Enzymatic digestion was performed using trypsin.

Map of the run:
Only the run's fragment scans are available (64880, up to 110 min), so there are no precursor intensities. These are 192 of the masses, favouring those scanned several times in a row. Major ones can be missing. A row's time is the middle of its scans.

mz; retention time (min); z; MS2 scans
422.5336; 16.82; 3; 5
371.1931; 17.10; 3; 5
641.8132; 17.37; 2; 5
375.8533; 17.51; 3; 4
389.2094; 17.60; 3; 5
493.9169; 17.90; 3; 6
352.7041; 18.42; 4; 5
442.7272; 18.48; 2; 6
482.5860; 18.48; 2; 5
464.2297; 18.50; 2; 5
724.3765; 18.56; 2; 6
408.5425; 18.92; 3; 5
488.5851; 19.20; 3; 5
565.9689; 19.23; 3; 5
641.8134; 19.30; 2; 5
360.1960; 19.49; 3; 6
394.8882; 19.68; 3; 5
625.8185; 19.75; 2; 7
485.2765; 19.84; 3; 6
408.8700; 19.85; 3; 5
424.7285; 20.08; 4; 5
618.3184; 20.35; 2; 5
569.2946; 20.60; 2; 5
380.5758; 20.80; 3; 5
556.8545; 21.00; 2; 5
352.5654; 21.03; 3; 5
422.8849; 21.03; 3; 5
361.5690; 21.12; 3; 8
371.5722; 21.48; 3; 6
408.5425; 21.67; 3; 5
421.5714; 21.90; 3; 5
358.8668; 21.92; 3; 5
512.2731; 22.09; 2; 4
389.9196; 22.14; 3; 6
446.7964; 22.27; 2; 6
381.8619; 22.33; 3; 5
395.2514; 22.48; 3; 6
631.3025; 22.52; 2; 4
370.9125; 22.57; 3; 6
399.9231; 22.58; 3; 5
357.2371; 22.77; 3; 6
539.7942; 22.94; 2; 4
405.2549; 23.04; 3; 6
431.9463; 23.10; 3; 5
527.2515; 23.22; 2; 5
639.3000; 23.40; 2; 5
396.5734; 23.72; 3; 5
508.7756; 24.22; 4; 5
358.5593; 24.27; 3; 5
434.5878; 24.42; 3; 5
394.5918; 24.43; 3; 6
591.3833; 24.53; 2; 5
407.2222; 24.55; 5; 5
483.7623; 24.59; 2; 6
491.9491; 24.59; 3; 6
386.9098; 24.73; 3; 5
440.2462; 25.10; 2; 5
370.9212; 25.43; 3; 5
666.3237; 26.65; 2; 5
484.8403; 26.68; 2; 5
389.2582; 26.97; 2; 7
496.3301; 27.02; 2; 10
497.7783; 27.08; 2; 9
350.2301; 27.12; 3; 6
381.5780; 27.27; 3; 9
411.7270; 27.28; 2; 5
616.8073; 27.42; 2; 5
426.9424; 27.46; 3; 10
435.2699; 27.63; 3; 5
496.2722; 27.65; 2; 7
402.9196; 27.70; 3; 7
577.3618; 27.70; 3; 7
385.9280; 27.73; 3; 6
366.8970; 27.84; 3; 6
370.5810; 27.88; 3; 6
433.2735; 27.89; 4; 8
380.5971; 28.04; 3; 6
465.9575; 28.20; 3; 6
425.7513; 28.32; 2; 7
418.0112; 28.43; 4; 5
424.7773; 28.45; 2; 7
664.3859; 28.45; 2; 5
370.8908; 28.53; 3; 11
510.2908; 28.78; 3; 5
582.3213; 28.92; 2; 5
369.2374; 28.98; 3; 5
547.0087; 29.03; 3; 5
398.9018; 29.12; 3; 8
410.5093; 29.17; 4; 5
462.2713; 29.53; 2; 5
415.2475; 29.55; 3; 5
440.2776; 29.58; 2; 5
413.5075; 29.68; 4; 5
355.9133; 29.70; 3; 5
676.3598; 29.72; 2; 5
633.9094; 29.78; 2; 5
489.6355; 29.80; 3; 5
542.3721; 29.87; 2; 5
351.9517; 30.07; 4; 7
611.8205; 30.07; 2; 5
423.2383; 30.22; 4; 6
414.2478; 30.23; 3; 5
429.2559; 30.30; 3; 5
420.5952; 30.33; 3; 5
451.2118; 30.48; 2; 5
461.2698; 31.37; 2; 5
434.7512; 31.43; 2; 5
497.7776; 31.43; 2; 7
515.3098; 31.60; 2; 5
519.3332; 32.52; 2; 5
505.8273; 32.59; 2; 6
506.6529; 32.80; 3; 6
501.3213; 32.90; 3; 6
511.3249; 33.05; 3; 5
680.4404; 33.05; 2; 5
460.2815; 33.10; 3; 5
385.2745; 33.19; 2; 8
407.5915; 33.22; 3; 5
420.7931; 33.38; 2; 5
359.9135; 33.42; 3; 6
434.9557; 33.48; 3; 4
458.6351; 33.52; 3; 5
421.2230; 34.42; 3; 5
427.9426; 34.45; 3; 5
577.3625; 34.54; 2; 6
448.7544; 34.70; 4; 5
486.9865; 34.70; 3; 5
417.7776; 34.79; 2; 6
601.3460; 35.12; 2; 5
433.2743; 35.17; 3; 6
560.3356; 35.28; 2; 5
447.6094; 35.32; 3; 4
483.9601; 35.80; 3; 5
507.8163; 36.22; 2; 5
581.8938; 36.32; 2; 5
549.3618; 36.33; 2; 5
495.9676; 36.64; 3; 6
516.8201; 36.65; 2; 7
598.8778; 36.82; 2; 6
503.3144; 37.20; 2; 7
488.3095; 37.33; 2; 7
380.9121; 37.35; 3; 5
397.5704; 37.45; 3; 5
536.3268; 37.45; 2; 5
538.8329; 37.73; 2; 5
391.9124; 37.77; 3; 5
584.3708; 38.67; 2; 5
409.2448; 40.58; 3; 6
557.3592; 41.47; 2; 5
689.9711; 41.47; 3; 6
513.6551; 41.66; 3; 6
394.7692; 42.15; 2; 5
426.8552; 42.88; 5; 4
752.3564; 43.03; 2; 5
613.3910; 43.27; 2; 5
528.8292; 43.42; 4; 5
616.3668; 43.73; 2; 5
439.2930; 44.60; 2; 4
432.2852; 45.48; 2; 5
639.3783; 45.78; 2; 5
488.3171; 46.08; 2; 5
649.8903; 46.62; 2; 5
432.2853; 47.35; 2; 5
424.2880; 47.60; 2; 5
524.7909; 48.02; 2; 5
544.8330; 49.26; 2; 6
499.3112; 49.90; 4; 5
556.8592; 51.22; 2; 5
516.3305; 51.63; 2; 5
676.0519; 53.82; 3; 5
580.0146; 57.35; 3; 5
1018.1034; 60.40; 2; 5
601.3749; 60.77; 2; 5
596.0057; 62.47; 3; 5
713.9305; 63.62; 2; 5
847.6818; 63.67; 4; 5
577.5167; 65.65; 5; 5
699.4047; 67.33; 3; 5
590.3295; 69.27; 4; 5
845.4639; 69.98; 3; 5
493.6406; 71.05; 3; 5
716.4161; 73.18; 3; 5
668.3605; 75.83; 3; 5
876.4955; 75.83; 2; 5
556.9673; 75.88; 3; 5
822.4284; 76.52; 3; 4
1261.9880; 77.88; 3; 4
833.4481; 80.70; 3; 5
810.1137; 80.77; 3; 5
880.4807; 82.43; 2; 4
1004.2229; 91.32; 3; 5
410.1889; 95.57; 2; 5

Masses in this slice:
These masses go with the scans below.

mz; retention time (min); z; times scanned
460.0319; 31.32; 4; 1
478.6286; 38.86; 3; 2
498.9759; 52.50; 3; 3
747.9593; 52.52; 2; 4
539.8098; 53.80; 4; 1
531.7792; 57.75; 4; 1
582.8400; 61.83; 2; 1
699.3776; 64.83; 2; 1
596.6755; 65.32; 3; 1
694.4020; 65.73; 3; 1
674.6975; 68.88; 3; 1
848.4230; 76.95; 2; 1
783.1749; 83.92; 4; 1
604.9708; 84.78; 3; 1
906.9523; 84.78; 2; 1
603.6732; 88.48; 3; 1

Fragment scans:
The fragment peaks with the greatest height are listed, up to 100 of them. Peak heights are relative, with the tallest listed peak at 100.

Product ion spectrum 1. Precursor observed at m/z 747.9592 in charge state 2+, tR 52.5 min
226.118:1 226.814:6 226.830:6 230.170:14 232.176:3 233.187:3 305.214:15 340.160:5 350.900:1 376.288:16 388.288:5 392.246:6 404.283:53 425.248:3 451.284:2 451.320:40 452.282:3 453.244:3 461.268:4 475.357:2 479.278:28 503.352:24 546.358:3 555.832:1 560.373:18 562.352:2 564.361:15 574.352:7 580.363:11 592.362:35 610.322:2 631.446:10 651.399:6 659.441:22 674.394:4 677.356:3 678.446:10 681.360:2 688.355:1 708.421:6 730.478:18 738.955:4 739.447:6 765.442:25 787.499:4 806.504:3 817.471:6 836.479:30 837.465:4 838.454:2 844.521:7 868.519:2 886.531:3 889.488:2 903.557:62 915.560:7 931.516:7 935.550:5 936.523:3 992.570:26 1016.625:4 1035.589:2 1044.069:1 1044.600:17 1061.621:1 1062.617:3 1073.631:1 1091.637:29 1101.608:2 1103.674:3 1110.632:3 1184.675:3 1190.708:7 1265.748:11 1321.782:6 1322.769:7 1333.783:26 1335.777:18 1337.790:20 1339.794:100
Candidate: [TMTpro]-VVGVAGGAEK[TMTpro]
Probability correct: 99%
Also possible: none
Peak identities:
305.214: cleaved tag
376.288: a1
404.283: b1
451.320: y1
475.357: a2
503.352: b2
560.373: b3
562.352: y2-H2O
580.363: y2
631.446: a4
651.399: y3
659.441: b4
708.421: y4
730.478: b5
738.955: prec-H2O++
739.447: prec-NH3++
765.442: y5
787.499: b6
836.479: y6
844.521: b7
915.560: b8
935.550: y7
992.570: y8
1044.600: b9
1073.631: y9-H2O
1091.637: y9

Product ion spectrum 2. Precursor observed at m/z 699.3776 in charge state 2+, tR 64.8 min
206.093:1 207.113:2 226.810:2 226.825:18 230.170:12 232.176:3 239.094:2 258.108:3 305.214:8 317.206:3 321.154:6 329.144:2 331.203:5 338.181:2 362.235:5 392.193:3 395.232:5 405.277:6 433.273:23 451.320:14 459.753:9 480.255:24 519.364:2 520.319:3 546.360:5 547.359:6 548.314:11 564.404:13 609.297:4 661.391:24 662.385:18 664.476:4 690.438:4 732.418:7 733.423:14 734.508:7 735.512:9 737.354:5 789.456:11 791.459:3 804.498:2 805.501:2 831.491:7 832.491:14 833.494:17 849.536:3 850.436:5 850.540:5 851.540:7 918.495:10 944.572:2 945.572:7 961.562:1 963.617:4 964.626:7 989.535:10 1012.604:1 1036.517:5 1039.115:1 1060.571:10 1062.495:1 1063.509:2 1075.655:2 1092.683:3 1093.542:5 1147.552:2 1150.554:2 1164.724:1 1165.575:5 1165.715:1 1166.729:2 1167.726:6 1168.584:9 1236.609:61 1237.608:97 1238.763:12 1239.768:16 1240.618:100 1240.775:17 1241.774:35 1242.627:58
Candidate: [TMTpro]-GWLQEAAYR
Probability correct: 99%
Also possible: none
Peak identities:
305.214: cleaved tag
321.154: y2-NH3
338.181: y2
362.235: b1
392.193: y3-NH3
480.255: y4
520.319: a2
548.314: b2
609.297: y5
661.391: b3
737.354: y6
789.456: b4
850.436: y7
918.495: b5
989.535: b6
1036.517: y8
1060.571: b7
Likely co-fragmented peptide: [TMTpro]-QIDAVLK[TMTpro] (2+), giving y1 451.320, y2 564.404, b4 732.418, y4 734.508, b5 831.491, y5 849.536, b6 944.572

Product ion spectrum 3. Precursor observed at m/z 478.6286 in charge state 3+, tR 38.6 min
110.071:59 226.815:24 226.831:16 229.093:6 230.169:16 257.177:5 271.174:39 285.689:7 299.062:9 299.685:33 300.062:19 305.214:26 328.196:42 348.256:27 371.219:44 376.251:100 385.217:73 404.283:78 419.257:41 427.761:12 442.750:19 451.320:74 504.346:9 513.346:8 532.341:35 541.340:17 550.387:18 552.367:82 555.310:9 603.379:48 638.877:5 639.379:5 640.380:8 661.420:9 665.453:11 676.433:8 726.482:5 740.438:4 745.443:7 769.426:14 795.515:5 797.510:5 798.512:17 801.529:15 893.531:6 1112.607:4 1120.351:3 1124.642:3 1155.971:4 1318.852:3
Candidate: [TMTpro]-VHGGNITK[TMTpro]
Probability correct: 99%
Also possible: none
Peak identities:
110.071: imm H
229.093: internal GGN
271.174: b2++
299.685: b3++
305.214: cleaved tag
328.196: b4++
385.217: b5++
404.283: b1
451.320: y1
513.346: a2
541.340: b2
552.367: y2
665.453: y3
769.426: b5
893.531: y6

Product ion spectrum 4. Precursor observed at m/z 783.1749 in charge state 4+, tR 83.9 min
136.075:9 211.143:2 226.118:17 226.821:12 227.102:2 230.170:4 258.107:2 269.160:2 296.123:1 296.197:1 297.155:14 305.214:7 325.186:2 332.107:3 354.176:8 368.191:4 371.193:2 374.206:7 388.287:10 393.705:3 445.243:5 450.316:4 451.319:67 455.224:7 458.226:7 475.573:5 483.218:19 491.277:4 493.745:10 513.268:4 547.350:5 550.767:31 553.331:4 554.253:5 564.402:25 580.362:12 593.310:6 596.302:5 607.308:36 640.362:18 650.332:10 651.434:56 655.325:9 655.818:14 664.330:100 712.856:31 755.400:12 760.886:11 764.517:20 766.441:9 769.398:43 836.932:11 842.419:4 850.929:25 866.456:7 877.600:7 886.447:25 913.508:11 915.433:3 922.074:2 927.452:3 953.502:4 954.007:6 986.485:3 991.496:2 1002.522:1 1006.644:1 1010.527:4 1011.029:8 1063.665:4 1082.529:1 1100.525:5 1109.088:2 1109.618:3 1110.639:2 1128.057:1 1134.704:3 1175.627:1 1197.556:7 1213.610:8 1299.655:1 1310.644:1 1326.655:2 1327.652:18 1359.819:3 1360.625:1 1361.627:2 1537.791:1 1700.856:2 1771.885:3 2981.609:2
Candidate: [TMTpro]-TFSPESEDYLK[TMTpro]NPVFWEK[TMTpro] picked at isotope +1
Probability correct: 99%
Also possible: none
Peak identities:
136.075: imm Y
305.214: cleaved tag
451.319: y1
553.331: b2
580.362: y2
640.362: b3
766.441: y3
866.456: b5
913.508: y4
1010.527: b12++
1011.029: b12++ iso1
1082.529: b7
1197.556: b8
1360.625: b9
1361.627: b9 iso1

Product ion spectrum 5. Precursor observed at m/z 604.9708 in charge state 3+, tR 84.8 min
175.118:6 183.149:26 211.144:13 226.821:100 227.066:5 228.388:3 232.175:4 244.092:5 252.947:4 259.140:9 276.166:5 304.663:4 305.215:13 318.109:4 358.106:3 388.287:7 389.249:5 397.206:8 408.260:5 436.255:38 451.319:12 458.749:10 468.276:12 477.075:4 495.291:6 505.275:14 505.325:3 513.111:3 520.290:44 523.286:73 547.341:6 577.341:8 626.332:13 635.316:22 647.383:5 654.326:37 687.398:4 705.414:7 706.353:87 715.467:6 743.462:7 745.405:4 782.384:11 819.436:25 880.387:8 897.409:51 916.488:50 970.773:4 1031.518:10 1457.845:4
Candidate: [TMTpro]-MSMQDPIADMLTR
Probability correct: 99%
Also possible: none
Peak identities:
175.118: y1
183.149: internal PI-CO
211.144: internal PI
244.092: internal QD
259.140: y2-NH3
276.166: y2
305.215: cleaved tag
318.109: internal ADM
389.249: y3
397.206: internal DPIA
408.260: a1
436.255: b1
458.749: y8++
495.291: a2
505.275: b2-H2O
520.290: y4
523.286: b2
626.332: a3
635.316: y5
654.326: b3
706.353: y6
782.384: b4
819.436: y7
880.387: b5-NH3
897.409: b5
916.488: y8
1031.518: y9

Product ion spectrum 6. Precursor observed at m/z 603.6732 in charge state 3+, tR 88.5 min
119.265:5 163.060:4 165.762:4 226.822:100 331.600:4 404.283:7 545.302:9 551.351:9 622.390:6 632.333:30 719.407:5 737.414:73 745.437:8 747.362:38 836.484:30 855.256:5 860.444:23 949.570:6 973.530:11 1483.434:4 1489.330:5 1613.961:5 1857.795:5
Candidate: [TMTpro]-VFADVLIDSGALER
Probability correct: 99%
Also possible: none
Peak identities:
404.283: b1
545.302: y5
551.351: b2
622.390: b3
632.333: y6
719.407: b4-H2O
737.414: b4
747.362: y7
836.484: b5
860.444: y8
949.570: b6
973.530: y9

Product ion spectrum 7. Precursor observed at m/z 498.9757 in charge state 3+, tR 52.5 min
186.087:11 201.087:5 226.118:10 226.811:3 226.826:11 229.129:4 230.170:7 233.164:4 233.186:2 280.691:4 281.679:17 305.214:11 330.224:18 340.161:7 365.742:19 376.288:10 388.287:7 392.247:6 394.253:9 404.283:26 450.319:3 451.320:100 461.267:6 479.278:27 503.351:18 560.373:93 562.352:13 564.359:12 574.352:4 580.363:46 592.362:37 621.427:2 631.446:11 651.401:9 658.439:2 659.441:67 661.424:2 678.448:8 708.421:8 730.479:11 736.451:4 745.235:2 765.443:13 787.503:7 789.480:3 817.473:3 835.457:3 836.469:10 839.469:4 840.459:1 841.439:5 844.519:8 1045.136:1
Same neutral mass as scan 1, at another charge and at about the same time. Recurring here: that scan's b5, b6, b7, y1, y2, y3, y4 and y5.
Candidate: [TMTpro]-VVGVAGGAEK[TMTpro]
Probability correct: 99%
Also possible: none
Peak identities:
186.087: internal AGG
201.087: internal AE
281.679: y2-H2O++
305.214: cleaved tag
376.288: a1
404.283: b1
451.320: y1
503.351: b2
560.373: b3
562.352: y2-H2O
580.363: y2
631.446: a4
651.401: y3
659.441: b4
708.421: y4
730.479: b5
765.443: y5
787.503: b6
844.519: b7

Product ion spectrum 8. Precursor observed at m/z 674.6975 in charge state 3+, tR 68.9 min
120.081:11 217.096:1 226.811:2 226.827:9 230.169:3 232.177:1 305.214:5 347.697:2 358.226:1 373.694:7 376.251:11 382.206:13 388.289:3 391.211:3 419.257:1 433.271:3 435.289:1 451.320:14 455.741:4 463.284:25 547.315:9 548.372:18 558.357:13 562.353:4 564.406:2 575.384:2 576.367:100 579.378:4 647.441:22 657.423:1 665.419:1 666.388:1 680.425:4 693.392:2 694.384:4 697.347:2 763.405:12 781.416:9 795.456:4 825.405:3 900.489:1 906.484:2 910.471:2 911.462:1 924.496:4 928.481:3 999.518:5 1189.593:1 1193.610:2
Candidate: [TMTpro]-GANFSFAVEDTQK[TMTpro]
Probability correct: 98%
Also possible: none
Peak identities:
120.081: imm F
305.214: cleaved tag
433.271: b2
451.320: y1
547.315: b3
562.353: y2-NH3
579.378: y2
666.388: a4
680.425: y3
694.384: b4
763.405: b5-H2O
781.416: b5
795.456: y4
900.489: a6
906.484: y5-H2O
910.471: b6-H2O
911.462: b6-NH3
924.496: y5
928.481: b6
999.518: b7

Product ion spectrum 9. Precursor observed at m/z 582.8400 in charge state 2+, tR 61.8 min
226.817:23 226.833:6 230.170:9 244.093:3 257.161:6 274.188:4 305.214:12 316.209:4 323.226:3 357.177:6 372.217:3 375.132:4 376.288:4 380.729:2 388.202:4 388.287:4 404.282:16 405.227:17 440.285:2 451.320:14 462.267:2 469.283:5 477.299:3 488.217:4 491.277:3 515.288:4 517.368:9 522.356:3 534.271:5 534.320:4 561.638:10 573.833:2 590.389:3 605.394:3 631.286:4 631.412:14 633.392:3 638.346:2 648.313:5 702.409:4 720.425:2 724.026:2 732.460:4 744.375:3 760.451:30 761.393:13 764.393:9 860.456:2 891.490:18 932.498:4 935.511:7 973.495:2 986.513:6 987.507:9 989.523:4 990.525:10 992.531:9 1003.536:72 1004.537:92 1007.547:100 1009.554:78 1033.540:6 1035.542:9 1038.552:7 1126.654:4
Candidate: [TMTpro]-VLNQ[Deamidated]MVR
Probability correct: 99%
Also possible: none
Peak identities:
257.161: y2-NH3
274.188: y2
305.214: cleaved tag
357.177: internal LNQ[Deamidated]
375.132: internal NQ[Deamidated]M
376.288: a1
388.202: y3-NH3
404.282: b1
405.227: y3
488.217: internal LNQ[Deamidated]M
517.368: b2
534.271: y4
573.833: prec-H2O++
631.286: y5-NH3
631.412: b3
648.313: y5
732.460: a4
744.375: y6-NH3
760.451: b4
761.393: y6
891.490: b5

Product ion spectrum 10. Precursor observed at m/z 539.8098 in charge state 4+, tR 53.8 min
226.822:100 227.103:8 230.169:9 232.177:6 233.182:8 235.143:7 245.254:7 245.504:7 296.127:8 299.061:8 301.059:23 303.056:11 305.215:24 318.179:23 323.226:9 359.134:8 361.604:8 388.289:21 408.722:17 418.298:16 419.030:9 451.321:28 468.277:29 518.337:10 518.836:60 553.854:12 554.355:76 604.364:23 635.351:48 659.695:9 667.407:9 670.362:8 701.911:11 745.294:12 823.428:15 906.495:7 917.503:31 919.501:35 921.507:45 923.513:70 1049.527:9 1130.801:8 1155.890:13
Candidate: [TMTpro]-LADK[TMTpro]APESTPTVYR
Probability correct: 90%
Also possible: none
Peak identities:
305.215: cleaved tag
318.179: y5++
418.298: b1
518.836: b4++
554.355: b5++
604.364: b3
635.351: y5
667.407: b7++
701.911: b8-H2O++
823.428: y7
1049.527: y9

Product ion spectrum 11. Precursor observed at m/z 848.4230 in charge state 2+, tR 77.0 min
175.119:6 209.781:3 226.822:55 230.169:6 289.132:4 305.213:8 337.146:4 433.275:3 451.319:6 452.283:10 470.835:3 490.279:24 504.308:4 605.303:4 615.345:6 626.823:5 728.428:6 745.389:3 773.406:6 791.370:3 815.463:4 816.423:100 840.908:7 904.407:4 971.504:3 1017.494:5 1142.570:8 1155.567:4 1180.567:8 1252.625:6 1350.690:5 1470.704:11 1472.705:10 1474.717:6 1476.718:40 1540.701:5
Candidate: [TMTpro]-FYLSM[Oxidation]EDALMR
Probability correct: 99%
Also possible: none
Peak identities:
175.119: y1
289.132: y2-NH3
305.213: cleaved tag
452.283: b1
490.279: y4
605.303: y5
615.345: b2
728.428: b3
815.463: b4
816.423: prec-CH4SO++
1142.570: b7-CH4SO
1180.567: y10-CH4SO

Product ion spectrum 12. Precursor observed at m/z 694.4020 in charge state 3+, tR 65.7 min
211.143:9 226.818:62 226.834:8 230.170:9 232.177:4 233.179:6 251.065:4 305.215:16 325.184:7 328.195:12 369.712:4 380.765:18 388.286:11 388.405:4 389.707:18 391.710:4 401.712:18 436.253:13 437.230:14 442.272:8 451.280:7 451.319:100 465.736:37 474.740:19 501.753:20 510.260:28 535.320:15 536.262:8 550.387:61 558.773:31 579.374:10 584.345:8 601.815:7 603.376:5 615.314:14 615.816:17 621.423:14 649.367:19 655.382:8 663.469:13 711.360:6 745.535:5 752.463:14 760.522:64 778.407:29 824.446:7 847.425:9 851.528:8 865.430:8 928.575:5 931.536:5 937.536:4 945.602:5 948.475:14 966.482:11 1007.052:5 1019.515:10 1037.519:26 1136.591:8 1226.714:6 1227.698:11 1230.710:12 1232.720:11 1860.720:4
Candidate: [TMTpro]-MVGGESTAVGQPLVK[TMTpro]
Probability correct: 99%
Also possible: none
Peak identities:
211.143: internal PL
305.215: cleaved tag
380.765: y4++
436.253: b1
451.319: y1
535.320: b2
550.387: y2
649.367: b4
663.469: y3
760.522: y4
778.407: b5
847.425: b6-H2O
865.430: b6
928.575: y6-NH3
945.602: y6
948.475: b7-H2O
966.482: b7
1019.515: b8-H2O
1037.519: b8
1136.591: b9

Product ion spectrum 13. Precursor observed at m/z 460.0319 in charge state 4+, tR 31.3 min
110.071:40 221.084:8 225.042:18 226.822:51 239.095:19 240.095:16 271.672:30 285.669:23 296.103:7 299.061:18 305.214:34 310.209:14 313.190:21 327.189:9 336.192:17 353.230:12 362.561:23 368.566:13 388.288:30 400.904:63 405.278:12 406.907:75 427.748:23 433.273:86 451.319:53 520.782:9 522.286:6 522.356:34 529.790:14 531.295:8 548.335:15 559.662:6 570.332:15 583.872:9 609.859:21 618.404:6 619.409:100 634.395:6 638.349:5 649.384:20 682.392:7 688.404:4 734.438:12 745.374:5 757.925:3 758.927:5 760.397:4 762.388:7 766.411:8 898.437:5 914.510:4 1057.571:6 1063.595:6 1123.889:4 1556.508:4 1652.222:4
Candidate: [TMTpro]-QHTK[TMTpro]DPAK[TMTpro]
Probability correct: 99%
Also possible: none
Peak identities:
110.071: imm H
285.669: b2++
305.214: cleaved tag
310.209: y3++
327.189: b3-H2O++
336.192: b3++
368.566: b4+++
405.278: a1
406.907: b5+++
433.273: b1
451.319: y1
522.356: y2
548.335: internal K[TMTpro]D
570.332: b2
583.872: y5++
609.859: b5++
619.409: y3
634.395: y6++
649.384: b6-H2O++
734.438: y4

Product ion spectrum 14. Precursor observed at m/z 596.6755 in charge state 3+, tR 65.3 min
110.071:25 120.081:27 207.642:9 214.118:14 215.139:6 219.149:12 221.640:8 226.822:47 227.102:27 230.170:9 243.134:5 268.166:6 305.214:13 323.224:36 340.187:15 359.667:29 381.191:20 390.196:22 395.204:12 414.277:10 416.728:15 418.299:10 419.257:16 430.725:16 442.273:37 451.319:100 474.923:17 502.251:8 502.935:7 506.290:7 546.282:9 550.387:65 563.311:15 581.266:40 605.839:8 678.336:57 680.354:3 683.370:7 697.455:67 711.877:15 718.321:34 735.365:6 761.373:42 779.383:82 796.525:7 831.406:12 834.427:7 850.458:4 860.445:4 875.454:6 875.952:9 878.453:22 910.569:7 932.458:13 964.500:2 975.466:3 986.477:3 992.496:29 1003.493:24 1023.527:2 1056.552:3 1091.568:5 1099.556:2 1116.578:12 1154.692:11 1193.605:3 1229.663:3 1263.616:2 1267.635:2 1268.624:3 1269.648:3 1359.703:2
Candidate: [TMTpro]-NSGDTVNVFVK[TMTpro]
Probability correct: 99%
Also possible: none
Peak identities:
120.081: imm F
214.118: internal VN
305.214: cleaved tag
419.257: b1
451.319: y1
506.290: b2
546.282: b3-NH3
550.387: y2
563.311: b3
678.336: b4
697.455: y3
761.373: b5-H2O
779.383: b5
796.525: y4
850.458: a6
860.445: b6-H2O
878.453: b6
910.569: y5
964.500: a7
975.466: b7-NH3
992.496: b7
1091.568: b8

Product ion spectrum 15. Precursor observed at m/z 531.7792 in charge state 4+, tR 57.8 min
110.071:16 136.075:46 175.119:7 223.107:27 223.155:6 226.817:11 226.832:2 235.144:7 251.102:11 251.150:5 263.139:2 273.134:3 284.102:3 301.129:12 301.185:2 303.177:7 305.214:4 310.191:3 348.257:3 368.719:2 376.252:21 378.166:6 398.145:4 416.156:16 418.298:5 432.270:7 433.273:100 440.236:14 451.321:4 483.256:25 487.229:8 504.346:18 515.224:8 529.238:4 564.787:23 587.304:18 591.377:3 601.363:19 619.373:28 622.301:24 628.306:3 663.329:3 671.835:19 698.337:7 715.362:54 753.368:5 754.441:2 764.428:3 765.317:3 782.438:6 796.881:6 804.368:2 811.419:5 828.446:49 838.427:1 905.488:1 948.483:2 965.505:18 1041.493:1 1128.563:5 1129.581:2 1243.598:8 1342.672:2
Candidate: [TMTpro]-AGVSYVDYHIQFHQR
Probability correct: 99%
Also possible: none
Peak identities:
110.071: imm H
136.075: imm Y
175.119: y1
223.107: internal SY-CO
223.155: internal HI-CO
235.144: internal YV-CO
251.102: internal SY
251.150: internal HI
263.139: internal YV
273.134: internal YH-CO
301.129: internal YH
303.177: y2
305.214: cleaved tag
348.257: a1
376.252: b1
378.166: internal YVD
416.156: internal DYH
433.273: b2
440.236: y3
483.256: y7++
504.346: a3
515.224: internal VDYH
529.238: internal DYHI
564.787: y8++
587.304: y4
591.377: a4
601.363: b4-H2O
619.373: b4
622.301: y9++
671.835: y10++
698.337: y5-NH3
715.362: y5
753.368: y11++
754.441: a5
764.428: b5-H2O
782.438: b5
796.881: y12++
811.419: y6-NH3
828.446: y6
948.483: y7-NH3
965.505: y7
1128.563: y8
1243.598: y9
1342.672: y10

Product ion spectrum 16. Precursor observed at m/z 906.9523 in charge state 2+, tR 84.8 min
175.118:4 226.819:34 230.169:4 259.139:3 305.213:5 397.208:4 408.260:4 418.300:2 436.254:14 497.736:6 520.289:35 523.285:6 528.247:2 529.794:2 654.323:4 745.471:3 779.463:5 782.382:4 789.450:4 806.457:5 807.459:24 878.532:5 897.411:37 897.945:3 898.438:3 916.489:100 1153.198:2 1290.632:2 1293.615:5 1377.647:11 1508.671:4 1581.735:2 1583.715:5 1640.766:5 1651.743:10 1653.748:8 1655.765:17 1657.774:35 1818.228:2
The same neutral mass as scan 5, in a different charge state and at about the same time. The peaks in common include scan 5's b1, b2, b3, b4, b5, y1, y4 and y8.
Candidate: [TMTpro]-MSMQDPIADMLTR
Probability correct: 99%
Also possible: none
Peak identities:
175.118: y1
259.139: y2-NH3
305.213: cleaved tag
397.208: internal DPIA
408.260: a1
436.254: b1
520.289: y4
523.285: b2
528.247: internal PIADM
654.323: b3
782.382: b4
897.411: b5
897.945: prec-H2O++
898.438: prec-NH3++
916.489: y8
1293.615: b9
1377.647: y12

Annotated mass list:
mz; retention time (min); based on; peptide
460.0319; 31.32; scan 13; [TMTpro]-QHTK[TMTpro]DPAK[TMTpro]
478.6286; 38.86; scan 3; [TMTpro]-VHGGNITK[TMTpro]
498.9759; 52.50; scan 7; [TMTpro]-VVGVAGGAEK[TMTpro]
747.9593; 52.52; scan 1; [TMTpro]-VVGVAGGAEK[TMTpro]
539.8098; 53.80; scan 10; [TMTpro]-LADK[TMTpro]APESTPTVYR
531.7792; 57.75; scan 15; [TMTpro]-AGVSYVDYHIQFHQR
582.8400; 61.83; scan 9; [TMTpro]-VLNQ[Deamidated]MVR
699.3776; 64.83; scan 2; [TMTpro]-GWLQEAAYR
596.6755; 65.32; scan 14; [TMTpro]-NSGDTVNVFVK[TMTpro]
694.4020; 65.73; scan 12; [TMTpro]-MVGGESTAVGQPLVK[TMTpro]
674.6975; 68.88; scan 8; [TMTpro]-GANFSFAVEDTQK[TMTpro]
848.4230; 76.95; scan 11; [TMTpro]-FYLSM[Oxidation]EDALMR
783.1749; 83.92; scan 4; [TMTpro]-TFSPESEDYLK[TMTpro]NPVFWEK[TMTpro] picked at isotope +1
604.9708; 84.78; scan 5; [TMTpro]-MSMQDPIADMLTR
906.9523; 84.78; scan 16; [TMTpro]-MSMQDPIADMLTR
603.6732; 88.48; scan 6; [TMTpro]-VFADVLIDSGALER